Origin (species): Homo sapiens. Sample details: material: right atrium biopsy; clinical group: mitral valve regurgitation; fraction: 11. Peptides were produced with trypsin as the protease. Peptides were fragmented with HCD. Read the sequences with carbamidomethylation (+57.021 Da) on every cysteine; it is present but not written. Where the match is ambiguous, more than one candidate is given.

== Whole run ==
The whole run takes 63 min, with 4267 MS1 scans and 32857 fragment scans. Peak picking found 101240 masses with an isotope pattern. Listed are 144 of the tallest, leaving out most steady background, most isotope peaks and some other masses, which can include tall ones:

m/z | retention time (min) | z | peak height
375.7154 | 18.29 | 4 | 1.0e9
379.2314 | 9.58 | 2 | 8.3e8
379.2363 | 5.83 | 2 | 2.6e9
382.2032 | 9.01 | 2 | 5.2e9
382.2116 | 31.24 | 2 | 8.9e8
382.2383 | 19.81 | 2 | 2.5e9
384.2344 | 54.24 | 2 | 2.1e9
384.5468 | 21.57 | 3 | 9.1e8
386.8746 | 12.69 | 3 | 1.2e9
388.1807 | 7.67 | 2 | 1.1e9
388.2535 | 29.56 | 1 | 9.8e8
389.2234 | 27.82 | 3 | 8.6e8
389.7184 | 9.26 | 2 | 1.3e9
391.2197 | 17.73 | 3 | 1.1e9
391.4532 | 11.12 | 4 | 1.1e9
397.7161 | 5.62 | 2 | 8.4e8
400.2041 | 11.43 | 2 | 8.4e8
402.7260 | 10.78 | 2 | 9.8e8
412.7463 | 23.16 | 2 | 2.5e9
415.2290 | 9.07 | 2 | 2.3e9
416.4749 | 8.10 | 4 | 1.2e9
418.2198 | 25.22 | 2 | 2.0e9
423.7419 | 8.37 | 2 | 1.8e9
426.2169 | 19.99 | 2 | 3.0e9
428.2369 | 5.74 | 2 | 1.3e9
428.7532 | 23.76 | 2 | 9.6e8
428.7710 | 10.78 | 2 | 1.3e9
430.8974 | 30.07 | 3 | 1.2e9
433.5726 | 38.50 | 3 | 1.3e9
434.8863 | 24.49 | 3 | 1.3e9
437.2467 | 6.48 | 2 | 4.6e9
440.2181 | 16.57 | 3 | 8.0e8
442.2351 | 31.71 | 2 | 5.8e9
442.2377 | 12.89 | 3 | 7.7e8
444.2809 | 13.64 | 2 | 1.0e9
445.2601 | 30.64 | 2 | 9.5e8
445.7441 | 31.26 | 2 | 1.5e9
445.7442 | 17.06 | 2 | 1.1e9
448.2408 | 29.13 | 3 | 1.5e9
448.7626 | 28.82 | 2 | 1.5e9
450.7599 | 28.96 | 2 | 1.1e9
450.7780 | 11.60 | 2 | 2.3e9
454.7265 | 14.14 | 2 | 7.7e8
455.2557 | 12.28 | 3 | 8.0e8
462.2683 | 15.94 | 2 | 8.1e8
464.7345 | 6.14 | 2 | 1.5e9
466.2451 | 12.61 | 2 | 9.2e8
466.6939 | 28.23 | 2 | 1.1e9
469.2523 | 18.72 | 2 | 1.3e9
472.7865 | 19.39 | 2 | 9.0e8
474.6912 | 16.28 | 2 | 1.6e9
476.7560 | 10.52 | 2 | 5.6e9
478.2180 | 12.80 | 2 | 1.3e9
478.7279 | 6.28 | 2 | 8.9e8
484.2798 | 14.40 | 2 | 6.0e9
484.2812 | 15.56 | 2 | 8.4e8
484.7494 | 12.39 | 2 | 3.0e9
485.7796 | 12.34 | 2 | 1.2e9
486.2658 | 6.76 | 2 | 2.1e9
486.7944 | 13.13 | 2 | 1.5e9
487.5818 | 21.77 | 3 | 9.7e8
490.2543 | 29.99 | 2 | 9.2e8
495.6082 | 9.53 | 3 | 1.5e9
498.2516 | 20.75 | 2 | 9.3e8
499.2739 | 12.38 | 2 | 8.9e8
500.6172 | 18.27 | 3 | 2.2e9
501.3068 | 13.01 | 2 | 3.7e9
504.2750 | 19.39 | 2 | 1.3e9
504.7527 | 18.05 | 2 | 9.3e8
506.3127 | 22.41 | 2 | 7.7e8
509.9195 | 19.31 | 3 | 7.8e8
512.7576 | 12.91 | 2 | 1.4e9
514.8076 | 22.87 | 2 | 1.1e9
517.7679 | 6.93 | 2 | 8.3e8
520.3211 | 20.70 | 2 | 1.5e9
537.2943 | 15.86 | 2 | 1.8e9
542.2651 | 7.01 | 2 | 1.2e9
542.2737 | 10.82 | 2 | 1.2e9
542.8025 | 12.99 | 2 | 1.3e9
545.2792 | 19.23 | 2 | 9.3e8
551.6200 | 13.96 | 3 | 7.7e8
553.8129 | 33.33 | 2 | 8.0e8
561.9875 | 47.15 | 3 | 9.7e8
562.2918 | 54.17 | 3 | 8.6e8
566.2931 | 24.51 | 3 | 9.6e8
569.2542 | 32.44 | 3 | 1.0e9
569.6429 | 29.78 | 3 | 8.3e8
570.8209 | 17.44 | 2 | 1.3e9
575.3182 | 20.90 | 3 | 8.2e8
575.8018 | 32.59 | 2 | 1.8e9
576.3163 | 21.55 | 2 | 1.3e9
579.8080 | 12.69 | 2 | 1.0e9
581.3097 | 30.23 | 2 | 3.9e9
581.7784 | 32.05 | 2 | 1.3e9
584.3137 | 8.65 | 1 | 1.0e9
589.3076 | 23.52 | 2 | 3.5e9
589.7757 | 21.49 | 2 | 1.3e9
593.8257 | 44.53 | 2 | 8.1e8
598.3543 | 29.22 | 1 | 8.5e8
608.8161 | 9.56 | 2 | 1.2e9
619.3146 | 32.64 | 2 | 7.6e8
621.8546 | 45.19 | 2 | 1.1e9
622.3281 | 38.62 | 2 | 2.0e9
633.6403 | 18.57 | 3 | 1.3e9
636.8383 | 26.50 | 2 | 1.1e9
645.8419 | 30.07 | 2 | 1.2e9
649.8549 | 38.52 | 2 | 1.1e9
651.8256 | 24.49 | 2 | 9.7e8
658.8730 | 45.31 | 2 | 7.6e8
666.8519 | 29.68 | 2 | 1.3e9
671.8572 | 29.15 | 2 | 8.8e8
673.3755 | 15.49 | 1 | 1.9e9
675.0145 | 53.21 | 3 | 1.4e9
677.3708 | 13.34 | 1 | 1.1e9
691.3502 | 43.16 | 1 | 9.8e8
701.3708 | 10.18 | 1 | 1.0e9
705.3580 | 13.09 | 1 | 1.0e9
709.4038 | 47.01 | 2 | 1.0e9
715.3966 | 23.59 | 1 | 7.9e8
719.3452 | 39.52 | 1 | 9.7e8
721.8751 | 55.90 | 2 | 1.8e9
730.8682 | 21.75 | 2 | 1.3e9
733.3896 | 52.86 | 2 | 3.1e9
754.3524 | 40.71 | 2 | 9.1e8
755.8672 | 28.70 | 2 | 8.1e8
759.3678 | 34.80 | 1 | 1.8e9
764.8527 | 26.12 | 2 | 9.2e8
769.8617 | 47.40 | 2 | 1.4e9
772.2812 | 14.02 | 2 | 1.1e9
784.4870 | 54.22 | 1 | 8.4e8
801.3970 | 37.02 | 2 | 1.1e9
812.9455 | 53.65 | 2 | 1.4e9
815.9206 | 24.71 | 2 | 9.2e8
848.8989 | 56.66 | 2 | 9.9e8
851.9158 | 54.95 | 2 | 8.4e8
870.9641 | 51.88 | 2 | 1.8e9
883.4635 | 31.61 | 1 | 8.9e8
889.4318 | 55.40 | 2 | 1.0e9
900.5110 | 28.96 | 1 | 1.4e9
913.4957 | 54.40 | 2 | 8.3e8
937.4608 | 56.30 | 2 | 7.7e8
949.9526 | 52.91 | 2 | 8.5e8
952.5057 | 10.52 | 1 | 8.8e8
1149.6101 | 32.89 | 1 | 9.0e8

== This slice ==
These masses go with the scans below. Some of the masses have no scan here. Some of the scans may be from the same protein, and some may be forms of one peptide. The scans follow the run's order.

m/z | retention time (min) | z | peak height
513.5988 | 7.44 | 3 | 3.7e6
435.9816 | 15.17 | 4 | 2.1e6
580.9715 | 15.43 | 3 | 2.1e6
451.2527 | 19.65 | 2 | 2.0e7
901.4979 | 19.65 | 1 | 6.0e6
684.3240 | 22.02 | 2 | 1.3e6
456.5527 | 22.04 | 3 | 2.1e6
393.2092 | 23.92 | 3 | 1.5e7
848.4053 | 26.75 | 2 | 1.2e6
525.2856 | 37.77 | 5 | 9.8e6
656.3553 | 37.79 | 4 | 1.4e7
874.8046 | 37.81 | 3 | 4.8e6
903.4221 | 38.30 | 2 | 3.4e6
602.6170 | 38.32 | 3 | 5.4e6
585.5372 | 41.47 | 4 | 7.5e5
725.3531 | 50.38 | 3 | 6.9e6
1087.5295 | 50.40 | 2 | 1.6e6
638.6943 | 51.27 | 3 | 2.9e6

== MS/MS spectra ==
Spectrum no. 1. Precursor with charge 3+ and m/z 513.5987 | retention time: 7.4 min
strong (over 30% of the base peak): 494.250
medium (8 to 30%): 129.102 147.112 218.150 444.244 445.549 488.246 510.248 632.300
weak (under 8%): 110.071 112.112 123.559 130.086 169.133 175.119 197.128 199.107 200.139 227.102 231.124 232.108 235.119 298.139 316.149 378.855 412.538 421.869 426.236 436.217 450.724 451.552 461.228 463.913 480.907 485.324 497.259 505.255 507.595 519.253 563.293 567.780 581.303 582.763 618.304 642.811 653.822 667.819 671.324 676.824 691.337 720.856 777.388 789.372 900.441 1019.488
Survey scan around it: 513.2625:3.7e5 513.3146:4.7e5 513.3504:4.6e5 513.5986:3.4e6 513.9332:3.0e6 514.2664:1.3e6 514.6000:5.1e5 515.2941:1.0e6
Assignments: nothing assigned
Putative peptide: no reliable match

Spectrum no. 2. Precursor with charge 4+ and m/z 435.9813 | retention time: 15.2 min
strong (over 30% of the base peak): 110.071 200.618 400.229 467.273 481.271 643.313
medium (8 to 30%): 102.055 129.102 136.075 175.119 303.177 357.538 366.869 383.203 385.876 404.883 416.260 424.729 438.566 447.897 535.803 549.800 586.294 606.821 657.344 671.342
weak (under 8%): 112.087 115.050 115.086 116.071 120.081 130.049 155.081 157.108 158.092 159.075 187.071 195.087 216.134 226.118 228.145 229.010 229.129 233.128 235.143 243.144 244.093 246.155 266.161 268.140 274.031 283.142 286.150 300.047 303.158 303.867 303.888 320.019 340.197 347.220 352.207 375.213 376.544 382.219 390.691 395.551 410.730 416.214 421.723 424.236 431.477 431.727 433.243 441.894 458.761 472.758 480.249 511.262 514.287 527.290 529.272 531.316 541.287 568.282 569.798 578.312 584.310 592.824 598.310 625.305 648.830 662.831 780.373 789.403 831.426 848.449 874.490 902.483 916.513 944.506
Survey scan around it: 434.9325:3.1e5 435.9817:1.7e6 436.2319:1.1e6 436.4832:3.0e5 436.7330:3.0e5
Assignments: immonium H 110.071, y4 400.229, b8++ 481.271, y7 643.313, y4++ 200.618, y3 303.177, b9+++ 366.869, b11+++ 404.883, b7++ 424.729, y1 175.119, b10+++ 385.876, y4-NH3 383.203, b9++ 549.800, y6 586.294, b12++ 671.342, b12+++ 447.897, b11++ 606.821, immonium E 102.055, immonium Y 136.075, immonium F 120.081, b4++ 266.161, y5-H2O 511.262, internal-PGA 226.118, y8++ 390.691, y1-NH3 158.092, b4-NH3 514.287, y5 529.272, immonium R-NH3 112.087, b8-NH3 944.506, b7-NH3 831.426, y4-H2O 382.219, y7-H2O 625.305, internal-PG 155.081, internal-GG 115.050, y2 246.155, b3 375.213, parent-H2O++++ 431.477, y3-NH3 286.150, b9-NH3++ 541.287, b10++ 578.312, b8-NH3++ 472.758, b11-NH3++ 598.310, parent-NH3++++ 431.727, b7 848.449, y2-NH3 229.129, b10-NH3++ 569.798, y6-H2O 568.282, b2 228.145, internal-GGE 244.093, y1-H2O 157.108, b12-NH3++ 662.831, b4 531.316, b7-NH3++ 416.214, internal-HG 195.087, y8 780.373, internal-GE 187.071, a3 347.220, internal-GE-CO 159.075, b13+++ 480.249
Putative peptide: RAFRPYGLHGGEPGAR - 99%
Protein: 5-oxoprolinase (OPLAH, O14841)

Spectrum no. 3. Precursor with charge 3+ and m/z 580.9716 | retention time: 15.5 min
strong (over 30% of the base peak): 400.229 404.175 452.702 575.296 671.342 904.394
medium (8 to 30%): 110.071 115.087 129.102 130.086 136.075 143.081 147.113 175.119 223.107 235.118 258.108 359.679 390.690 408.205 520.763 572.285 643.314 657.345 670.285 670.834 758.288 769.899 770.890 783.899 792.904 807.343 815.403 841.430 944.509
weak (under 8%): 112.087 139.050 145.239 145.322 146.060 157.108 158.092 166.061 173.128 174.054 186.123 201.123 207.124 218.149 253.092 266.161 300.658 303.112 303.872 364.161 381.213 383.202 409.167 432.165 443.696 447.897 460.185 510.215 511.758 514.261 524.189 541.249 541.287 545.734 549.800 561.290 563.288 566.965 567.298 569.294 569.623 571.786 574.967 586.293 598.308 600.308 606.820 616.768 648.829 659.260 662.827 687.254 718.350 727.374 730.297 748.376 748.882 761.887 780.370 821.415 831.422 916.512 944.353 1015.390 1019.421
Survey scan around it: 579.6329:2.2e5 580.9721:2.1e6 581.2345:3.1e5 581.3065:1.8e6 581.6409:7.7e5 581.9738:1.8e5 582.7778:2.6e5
Same neutral mass as scan 2, in a different charge state and at about the same time. The peaks in common include scan 2's b11++, b12++, y1, y4, y6, y7, y8 and y8++.
Assignments: parent-NH3+++ 575.296, b12++ 671.342, y4 400.229, y1 175.119, immonium H 110.071, y7 643.314, y8++ 390.690, immonium Y 136.075, b8-NH3 944.509, y15++ 792.904, b15++ 783.899, parent-H2O+++ 574.967, b12-NH3++ 662.827, y4-NH3 383.202, y8 780.370, b9++ 549.800, b14++ isotope 748.882, b7-NH3 831.422, b11++ 606.820, b14++ 748.376, y1-NH3 158.092, immonium R-NH3 112.087, y6 586.293, b9-NH3++ 541.287, b11-NH3++ 598.308, y1-H2O 157.108, b4++ 266.161
Putative peptide: RAFRPYGLHGGEPGAR - 99%
Protein: 5-oxoprolinase (OPLAH, O14841)

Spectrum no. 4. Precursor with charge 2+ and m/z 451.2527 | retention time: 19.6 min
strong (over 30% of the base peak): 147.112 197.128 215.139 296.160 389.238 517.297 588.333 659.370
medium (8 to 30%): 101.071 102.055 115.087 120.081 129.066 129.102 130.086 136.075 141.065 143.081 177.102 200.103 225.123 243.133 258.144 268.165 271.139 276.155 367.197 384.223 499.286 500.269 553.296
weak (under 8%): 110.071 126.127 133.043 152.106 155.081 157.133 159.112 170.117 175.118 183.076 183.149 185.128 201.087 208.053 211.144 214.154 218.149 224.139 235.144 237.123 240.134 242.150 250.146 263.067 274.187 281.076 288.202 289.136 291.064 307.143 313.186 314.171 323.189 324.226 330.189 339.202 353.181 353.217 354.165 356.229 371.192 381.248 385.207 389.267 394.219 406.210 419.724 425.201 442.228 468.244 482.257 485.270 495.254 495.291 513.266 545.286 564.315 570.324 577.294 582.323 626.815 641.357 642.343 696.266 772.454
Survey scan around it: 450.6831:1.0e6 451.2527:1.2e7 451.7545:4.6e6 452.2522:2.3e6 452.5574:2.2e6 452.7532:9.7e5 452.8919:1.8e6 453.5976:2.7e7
Assignments: y6 659.370, a2 215.139, y5 588.333, y3 389.238, y1 147.112, y4 517.297, b3-H2O 296.160, internal-AAQ 271.139, y4-NH3 500.269, y2 276.155, y1-H2O 129.102, y2-H2O 258.144, y1-NH3 130.086, internal-AQ 200.103, y4-H2O 499.286, b2-H2O 225.123, immonium Q 101.071, internal-AA 143.081, b2 243.133, internal-LAAQ 384.223, internal-AA-CO 115.087, a1 102.055, b4-H2O 367.197, internal-AQL 313.186, internal-QLE 371.192, b5 513.266, internal-QL 242.150, y7 772.454, internal-AQLE 442.228, y6-NH3 642.343, b5-H2O 495.254, b3 314.171, internal-QL-CO 214.154, y6-H2O 641.357, internal-QLE-H2O 353.181, internal-LA-CO 157.133, a5 485.270, internal-LA 185.128, y4-H2O++ 250.146, y5-H2O 570.324, b4 385.207, y6++ 330.189
Putative peptide: ELAAQLEK - 99%
Protein: Guanylate-binding protein 1 (GBP1, P32455)

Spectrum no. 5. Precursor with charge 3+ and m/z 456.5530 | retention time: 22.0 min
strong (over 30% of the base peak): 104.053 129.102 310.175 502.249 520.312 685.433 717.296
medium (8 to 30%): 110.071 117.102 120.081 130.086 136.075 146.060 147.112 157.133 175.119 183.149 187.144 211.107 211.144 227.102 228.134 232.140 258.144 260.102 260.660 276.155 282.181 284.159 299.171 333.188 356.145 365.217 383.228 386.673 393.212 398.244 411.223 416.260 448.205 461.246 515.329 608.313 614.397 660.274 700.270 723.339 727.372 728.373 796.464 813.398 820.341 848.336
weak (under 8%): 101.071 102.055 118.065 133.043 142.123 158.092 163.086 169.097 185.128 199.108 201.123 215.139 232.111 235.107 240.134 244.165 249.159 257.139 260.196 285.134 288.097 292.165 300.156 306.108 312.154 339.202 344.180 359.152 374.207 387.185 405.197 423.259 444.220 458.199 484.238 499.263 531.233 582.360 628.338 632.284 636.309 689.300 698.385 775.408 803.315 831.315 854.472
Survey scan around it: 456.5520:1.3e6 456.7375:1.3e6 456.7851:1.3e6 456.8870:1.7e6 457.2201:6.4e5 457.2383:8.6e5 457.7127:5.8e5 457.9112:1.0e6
Assignments: b6 717.296, y2 310.175, y1-H2O 129.102, y4 520.312, immonium M 104.053, y1 147.112, y4++ 260.660, immonium Y 136.075, b7 848.336, y1-NH3 130.086, a7 820.341, b6-NH3 700.270, b5 660.274, b2 260.102, a2 232.111, y3 423.259, a6 689.300, internal-PIY 374.207, b4 531.233, y2-H2O 292.165, a1 133.043, immonium E 102.055, b6++ 359.152, a5 632.284, internal-RDEG 458.199, b7-NH3 831.315
Putative peptide: CVRDEGMPIYK - 99%
Protein: DnaJ homolog subfamily A member 4 (DNAJA4, Q8WW22)

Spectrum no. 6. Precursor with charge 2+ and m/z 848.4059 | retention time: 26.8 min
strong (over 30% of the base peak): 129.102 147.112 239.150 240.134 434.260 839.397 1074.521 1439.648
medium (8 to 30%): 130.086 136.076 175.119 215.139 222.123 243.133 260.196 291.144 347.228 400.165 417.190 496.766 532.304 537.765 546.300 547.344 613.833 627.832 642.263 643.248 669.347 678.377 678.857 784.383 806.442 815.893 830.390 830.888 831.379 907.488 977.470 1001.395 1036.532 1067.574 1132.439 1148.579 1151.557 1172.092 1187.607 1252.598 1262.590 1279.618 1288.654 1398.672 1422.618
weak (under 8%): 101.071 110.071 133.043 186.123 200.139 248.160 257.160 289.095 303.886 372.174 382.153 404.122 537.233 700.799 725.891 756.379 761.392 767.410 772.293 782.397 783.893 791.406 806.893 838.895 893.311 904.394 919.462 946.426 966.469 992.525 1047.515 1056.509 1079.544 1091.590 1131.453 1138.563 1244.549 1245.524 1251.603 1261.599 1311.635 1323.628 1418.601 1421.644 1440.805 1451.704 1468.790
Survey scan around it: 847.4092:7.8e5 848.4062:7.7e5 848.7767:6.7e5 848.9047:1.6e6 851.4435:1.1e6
Assignments: parent-H2O++ 839.397, y1-H2O 129.102, y12 1439.648, y4 434.260, b2-H2O 239.150, b2-NH3 240.134, y1 147.112, y8 907.488, y9 1036.532, y10 1151.557, y11 1279.618, y5 547.344, b3 417.190, y6 678.377, y3 347.228, y11-NH3 1262.590, y7 806.442, y2 260.196, y1-NH3 130.086, b5-NH3 643.248, b9-NH3 1132.439, b3-NH3 400.165, b5-H2O 642.263, y12-NH3 1422.618, b8-NH3 1001.395, b10-NH3 1245.524, b9-H2O 1131.453, b2 257.160, internal-CQ 289.095, internal-CQD 404.122, y12-H2O 1421.644, immonium C(cam) 133.043, b12-H2O 1418.601, y11-H2O 1261.599, a1 101.071, b6-NH3 772.293
Putative peptide: QKCQDETQMISSLK - 99%
Protein: Epidermal growth factor receptor substrate 15-like 1 (EPS15L1, Q9UBC2)

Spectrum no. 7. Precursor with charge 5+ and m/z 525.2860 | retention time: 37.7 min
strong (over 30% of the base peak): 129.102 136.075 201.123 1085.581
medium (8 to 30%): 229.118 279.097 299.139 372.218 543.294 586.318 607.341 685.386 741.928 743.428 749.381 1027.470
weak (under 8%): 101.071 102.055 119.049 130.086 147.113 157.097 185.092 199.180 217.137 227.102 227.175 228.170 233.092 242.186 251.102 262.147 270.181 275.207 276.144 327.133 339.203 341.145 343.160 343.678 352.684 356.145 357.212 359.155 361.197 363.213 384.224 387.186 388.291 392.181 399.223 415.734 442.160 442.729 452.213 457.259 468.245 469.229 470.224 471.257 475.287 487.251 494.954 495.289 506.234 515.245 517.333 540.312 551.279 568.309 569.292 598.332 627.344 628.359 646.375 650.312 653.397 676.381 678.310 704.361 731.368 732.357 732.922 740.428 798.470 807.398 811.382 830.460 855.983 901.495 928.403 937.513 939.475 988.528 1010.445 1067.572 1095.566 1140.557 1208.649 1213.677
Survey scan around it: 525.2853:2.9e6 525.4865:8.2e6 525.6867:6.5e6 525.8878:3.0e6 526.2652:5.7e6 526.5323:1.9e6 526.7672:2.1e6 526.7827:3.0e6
Assignments: immonium Y 136.075, y1-H2O 129.102, y10 1085.581, internal-DI-CO 201.123, y14++ 741.928, y6 743.428, y13++ 685.386, y6++ 372.218, b6 749.381, internal-YD 279.097, b5 586.318, y11++ 607.341, b8 1027.470, internal-DI 229.118, y10++ 543.294, internal-YY-CO 299.139, y16++ 855.983, y2 275.207, y1 147.113, b2 228.170, y4 517.333, y5 646.375, internal-YYD 442.160, y7 830.460, internal-PEE 356.145, internal-IL-CO 199.180, internal-YDI 392.181, y15++ 798.470, y9 988.528, y10-H2O 1067.572, y1-NH3 130.086, y7++ 415.734, y3 388.291, y14+++ isotope 495.289, y14+++ 494.954, y13+++ 457.259, internal-PEEI 469.229, b6-NH3 732.357, internal-YD-CO 251.102, internal-KETQ 487.251, internal-ETQ-H2O 341.145, b8-NH3 1010.445, b3-H2O 339.203, b3 357.212, y8 901.495, internal-PS 185.092, internal-KPSA 384.224, internal-DILG 399.223, y6-H2O++ 363.213, immonium Q 101.071, internal-PE 227.102, y5-H2O 628.359, internal-PSAS 343.160, y13-H2O++ 676.381, internal-IK 242.186, b9 1140.557, internal-YY 327.133, b6-H2O 731.368, internal-GV 157.097, b5-NH3 569.292, y14-H2O++ 732.922, immonium E 102.055, internal-IL 227.175, y11 1213.677, internal-ETQ 359.155, y17++ 937.513, b5-H2O 568.309, internal-LGV 270.181
Putative peptide: VKETQYYDILGVKPSASPEEIKK - 99%
Protein: DnaJ homolog subfamily A member 4 (DNAJA4, Q8WW22)

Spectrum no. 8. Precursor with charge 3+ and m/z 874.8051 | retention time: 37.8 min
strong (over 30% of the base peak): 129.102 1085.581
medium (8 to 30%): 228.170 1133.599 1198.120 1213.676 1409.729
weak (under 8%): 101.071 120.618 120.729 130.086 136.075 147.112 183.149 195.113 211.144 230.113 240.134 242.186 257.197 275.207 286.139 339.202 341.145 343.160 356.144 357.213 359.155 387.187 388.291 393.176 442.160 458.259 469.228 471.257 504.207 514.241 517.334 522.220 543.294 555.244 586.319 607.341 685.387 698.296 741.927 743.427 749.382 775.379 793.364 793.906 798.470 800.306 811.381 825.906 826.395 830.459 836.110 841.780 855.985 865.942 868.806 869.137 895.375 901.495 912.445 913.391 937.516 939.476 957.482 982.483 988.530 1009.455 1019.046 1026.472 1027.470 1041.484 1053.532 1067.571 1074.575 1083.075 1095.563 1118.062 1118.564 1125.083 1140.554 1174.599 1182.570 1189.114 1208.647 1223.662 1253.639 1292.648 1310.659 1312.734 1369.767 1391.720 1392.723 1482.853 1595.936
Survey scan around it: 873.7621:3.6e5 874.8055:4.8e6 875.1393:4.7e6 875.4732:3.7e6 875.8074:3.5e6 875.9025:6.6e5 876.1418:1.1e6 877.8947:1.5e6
Same neutral mass as scan 7, at another charge and at about the same time. Shared peaks include that scan's y10++, y11, y11++, y13++, y14++, y15++, y16++ and y17++.
Assignments: y1-H2O 129.102, y10 1085.581, y21++ 1198.120, b2 228.170, y20++ 1133.599, y11 1213.676, b12 1409.729, y13 1369.767, b3 357.213, b11 1310.659, y2 275.207, y18++ 1019.046, b8 1027.470, y22+++ 841.780, y11++ 607.341, y6 743.427, b9 1140.554, y10++ 543.294, y17++ 937.516, parent-H2O+++ isotope 869.137, y1 147.112, y10-H2O 1067.571, b10 1253.639, y21-H2O++ 1189.114, y9 988.530, y15++ 798.470, b20++ isotope 1118.564, y3 388.291, y19++ 1083.075, y14 1482.853, y7 830.459, y8 901.495, immonium Y 136.075, b6 749.382, internal-PEE 356.144, y16++ 855.985, y1-NH3 130.086, b20++ 1118.062, internal-ETQ-H2O 341.145, b5 586.319, b3-H2O 339.202, y4 517.334, internal-IK 242.186, b19++ 1053.532, y14++ 741.927, internal-YYD 442.160, internal-PEEI 469.228, y13++ 685.387, parent-H2O+++ 868.806, b7 912.445, b21++ 1174.599, internal-TQ 230.113, y2-H2O 257.197, internal-ETQ 359.155, y20-NH3++ 1125.083, internal-PSAS 343.160, b2-NH3 211.144, b4 458.259, b12-H2O isotope 1392.723, internal-ETQY 522.220, b8++ 514.241, b8-H2O 1009.455, b12-H2O 1391.720, immonium Q 101.071, internal-YYDI 555.244, b11-H2O 1292.648, internal-TQY 393.176, y12 1312.734, y15 1595.936
Putative peptide: VKETQYYDILGVKPSASPEEIKK - 99%
Protein: DnaJ homolog subfamily A member 4 (DNAJA4, Q8WW22)

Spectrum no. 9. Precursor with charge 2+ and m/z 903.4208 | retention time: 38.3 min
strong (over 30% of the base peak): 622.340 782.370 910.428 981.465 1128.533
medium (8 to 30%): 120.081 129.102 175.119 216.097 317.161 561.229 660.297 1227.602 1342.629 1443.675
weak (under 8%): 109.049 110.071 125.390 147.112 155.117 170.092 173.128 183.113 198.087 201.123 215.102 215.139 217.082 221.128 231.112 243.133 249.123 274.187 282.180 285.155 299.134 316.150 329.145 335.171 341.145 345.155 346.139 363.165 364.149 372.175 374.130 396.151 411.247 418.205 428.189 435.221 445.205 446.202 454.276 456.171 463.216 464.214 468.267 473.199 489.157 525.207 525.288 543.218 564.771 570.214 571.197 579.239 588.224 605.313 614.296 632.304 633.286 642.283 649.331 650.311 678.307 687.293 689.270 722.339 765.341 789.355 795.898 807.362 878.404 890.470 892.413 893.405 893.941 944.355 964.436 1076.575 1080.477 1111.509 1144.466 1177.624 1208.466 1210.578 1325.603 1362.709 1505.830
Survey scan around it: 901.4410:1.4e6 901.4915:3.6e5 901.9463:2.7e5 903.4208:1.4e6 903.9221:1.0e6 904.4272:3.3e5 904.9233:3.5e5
Assignments: y10 1128.533, y9 981.465, y6 622.340, y7 782.370, y8 910.428, y12 1342.629, y11 1227.602, y13 1443.675, immonium F 120.081, b7-H2O 660.297, b6-H2O 561.229, b3 216.097, y1 175.119, b4-H2O 345.155, y8-NH3 893.405, b6 579.239, b8-H2O 807.362, y10-NH3 1111.509, b7 678.307, b3-H2O 198.087, internal-FTD 364.149, b5-H2O 446.202, internal-TF 249.123, immonium H 110.071, internal-TDV 316.150, y9-NH3 964.436, internal-TF-CO 221.128, b5 464.214, y6-NH3 605.313, y2 274.187, b9-H2O 878.404, internal-DV 215.102, a4 335.171, b4 363.165, internal-FTDV 463.216, y5 525.288, y7-NH3 765.341, y3 411.247, y4 468.267, internal-FTD-H2O 346.139, a7 650.311, internal-TD 217.082, y12-NH3 1325.603, y13++ 722.339, y10++ 564.771, y11-NH3 1210.578, internal-TF-H2O 231.112
Putative peptide: GGTFTDVFAQCPGGHVR - 99%
Protein: 5-oxoprolinase (OPLAH, O14841)

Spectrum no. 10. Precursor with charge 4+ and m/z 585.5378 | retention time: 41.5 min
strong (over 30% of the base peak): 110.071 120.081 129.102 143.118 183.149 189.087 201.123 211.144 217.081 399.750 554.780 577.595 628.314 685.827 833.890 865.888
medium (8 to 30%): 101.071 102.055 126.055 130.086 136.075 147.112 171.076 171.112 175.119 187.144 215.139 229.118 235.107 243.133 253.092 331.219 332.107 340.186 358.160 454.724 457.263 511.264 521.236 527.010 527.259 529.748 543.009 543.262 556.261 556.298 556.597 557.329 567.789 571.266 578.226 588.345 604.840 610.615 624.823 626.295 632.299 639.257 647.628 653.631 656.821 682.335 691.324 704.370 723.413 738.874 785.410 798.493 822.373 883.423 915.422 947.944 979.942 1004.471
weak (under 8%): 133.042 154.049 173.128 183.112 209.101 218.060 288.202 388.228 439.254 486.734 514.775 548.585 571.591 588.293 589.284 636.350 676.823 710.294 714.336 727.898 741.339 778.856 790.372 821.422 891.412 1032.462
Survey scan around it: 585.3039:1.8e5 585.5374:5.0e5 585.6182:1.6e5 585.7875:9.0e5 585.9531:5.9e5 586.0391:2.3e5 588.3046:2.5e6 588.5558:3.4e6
Assignments: a2 143.118, y15++ 865.888, immonium H 110.071, y15-CH4SO++ 833.890, y7++ 399.750, y15+++ 577.595, internal-PLE 340.186, y1 175.119, y11-CH4SO++ 624.823, y11++ 656.821, immonium E 102.055, y16+++ 610.615, y19++++ isotope 543.262, y17-CH4SO++ 947.944, y16++ 915.422, y19++++ 543.009, y8++ 457.263, y17++ 979.942, y18+++ 691.324, internal-SED 332.107, y16-CH4SO++ 883.423, y17+++ 653.631, b2 171.112, y7 798.493, y14++ 822.373, y10-CH4SO++ 556.298, y12-CH4SO++ 682.335, y14-CH4SO++ 790.372, y10++ 588.293, y14+++ 548.585, y12++ 714.336, y13++ 778.856, y2 288.202, y9++ 514.775, internal-PLEV 439.254
Putative peptide: GLPLEVSSEDHM(ox)DDGSPIRLR - 99%
Protein: 5-oxoprolinase (OPLAH, O14841)

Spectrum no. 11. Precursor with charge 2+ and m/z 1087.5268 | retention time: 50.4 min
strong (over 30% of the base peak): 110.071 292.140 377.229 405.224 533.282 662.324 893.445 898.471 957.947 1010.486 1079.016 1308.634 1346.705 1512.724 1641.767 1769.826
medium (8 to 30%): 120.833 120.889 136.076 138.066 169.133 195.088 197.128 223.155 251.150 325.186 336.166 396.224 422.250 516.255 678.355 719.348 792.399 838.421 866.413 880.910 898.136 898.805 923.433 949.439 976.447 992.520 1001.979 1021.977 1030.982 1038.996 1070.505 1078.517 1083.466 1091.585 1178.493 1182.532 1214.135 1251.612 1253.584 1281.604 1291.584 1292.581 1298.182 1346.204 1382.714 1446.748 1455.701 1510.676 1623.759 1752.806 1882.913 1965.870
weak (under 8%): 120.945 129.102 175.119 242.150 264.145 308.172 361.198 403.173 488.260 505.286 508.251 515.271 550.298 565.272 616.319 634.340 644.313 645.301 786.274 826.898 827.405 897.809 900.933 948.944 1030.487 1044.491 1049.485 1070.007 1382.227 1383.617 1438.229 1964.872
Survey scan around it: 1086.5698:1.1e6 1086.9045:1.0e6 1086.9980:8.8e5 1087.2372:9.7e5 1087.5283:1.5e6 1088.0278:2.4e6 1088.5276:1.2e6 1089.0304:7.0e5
Assignments: b3 292.140, y13 1512.724, immonium H 110.071, parent-NH3++ 1079.016, b4 405.224, y15 1769.826, y11 1308.634, b17++ 957.947, y14 1641.767, y7 893.445, y17++ 1010.486, b6 662.324, b5 533.282, a4 377.229, y8 992.520, parent-H2O++ 1078.517, b8 866.413, y16 1882.913, b18++ 1021.977, b12 1281.604, internal-HL 251.150, y12 1455.701, y6 792.399, b17-NH3++ 949.439, y15-NH3 1752.806, b11 1182.532, y10 1251.612, y9 1091.585, b7 719.348, b10 1083.466, internal-HL-CO 223.155, y17-NH3++ 1001.979, y18++ 1038.996, y5 678.355, y14-H2O 1623.759, a8 838.421, b9 923.433, b5-NH3 516.255, internal-GH 195.088, b6-NH3 645.301, b6-H2O 644.313, y2-H2O 242.150, b5-H2O 515.271, a3 264.145, internal-GHL 308.172, b17-H2O++ 948.944, b15++ isotope 827.405, y18-NH3++ 1030.487, a5 505.286, internal-HLQE 508.251, b15++ 826.898
Putative peptide: PGHLQEGFGCVVTNRFDQL - 99%
Protein: SERPINE1 mRNA-binding protein 1 (SERBP1, Q8NC51)

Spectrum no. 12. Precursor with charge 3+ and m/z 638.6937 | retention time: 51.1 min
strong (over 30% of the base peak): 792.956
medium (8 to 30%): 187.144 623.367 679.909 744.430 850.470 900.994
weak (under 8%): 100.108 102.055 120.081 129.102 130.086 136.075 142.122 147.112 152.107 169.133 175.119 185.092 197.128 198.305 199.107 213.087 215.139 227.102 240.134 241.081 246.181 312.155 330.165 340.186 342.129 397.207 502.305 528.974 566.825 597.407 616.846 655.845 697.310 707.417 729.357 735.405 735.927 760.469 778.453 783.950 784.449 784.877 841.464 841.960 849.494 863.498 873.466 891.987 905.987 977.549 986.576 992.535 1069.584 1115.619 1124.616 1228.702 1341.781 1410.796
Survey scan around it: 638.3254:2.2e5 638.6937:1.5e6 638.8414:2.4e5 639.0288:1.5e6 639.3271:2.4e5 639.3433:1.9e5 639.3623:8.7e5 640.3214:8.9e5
Assignments: y13++ 792.956, y14++ 850.470, y15++ 900.994, y11++ 679.909, a2 187.144, y12++ 744.430, y10++ 623.367, y8++ 502.305, b2 215.139, y1 175.119, b2-H2O 197.128, y13+++ 528.974, internal-PE 227.102, b3-H2O 312.155, internal-DPE 342.129, y13-NH3++ 784.449, y9++ 566.825, y6 760.469, y10-NH3 1228.702, internal-PEI 340.186, y8-NH3 986.576, internal-PE-CO 199.107, y14-NH3++ 841.960, y9-NH3 1115.619, y5 597.407, b3 330.165, internal-DP 213.087, internal-DP-CO 185.092, immonium E 102.055, y13-H2O++ 783.950, immonium Y 136.075, y14-H2O++ 841.464, y15-H2O++ 891.987, y11-NH3 1341.781
Putative peptide: ITDPEILESRYPVILR - 99%
Protein: 5-oxoprolinase (OPLAH, O14841)

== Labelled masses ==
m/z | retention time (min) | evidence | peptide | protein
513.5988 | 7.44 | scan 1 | unknown | -
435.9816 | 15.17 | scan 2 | RAFRPYGLHGGEPGAR | OPLAH
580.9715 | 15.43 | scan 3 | RAFRPYGLHGGEPGAR | OPLAH
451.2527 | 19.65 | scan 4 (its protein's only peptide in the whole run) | ELAAQLEK | GBP1 (rests on one peptide)
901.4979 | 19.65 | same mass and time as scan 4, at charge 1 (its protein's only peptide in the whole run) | ELAAQLEK | GBP1 (rests on one peptide)
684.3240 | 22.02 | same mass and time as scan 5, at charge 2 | CVRDEGMPIYK | DNAJA4
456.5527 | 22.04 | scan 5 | CVRDEGMPIYK | DNAJA4
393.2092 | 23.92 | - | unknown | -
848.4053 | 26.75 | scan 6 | QKCQDETQMISSLK | EPS15L1
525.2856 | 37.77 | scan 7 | VKETQYYDILGVKPSASPEEIKK | DNAJA4
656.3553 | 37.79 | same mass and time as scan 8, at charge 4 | VKETQYYDILGVKPSASPEEIKK | DNAJA4
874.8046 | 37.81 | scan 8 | VKETQYYDILGVKPSASPEEIKK | DNAJA4
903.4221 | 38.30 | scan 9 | GGTFTDVFAQCPGGHVR | OPLAH
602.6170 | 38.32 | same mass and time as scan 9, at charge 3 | GGTFTDVFAQCPGGHVR | OPLAH
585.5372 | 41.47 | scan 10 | GLPLEVSSEDHM(ox)DDGSPIRLR | OPLAH
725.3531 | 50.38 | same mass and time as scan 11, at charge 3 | PGHLQEGFGCVVTNRFDQL | SERBP1
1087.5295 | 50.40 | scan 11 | PGHLQEGFGCVVTNRFDQL | SERBP1
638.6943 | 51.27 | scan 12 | ITDPEILESRYPVILR | OPLAH

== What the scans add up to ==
- Scans 2, 3, 9, 10 and 12: 4 peptides of 5-oxoprolinase (OPLAH, O14841). These scans cover residues 15-31, 979-999, 1145-1160 and 1199-1214 of its 1288 residues.
- Scans 5, 7 and 8: 2 peptides of DnaJ homolog subfamily A member 4 (DNAJA4, Q8WW22). These scans cover residues 2-24 and 303-313 of its 397 residues.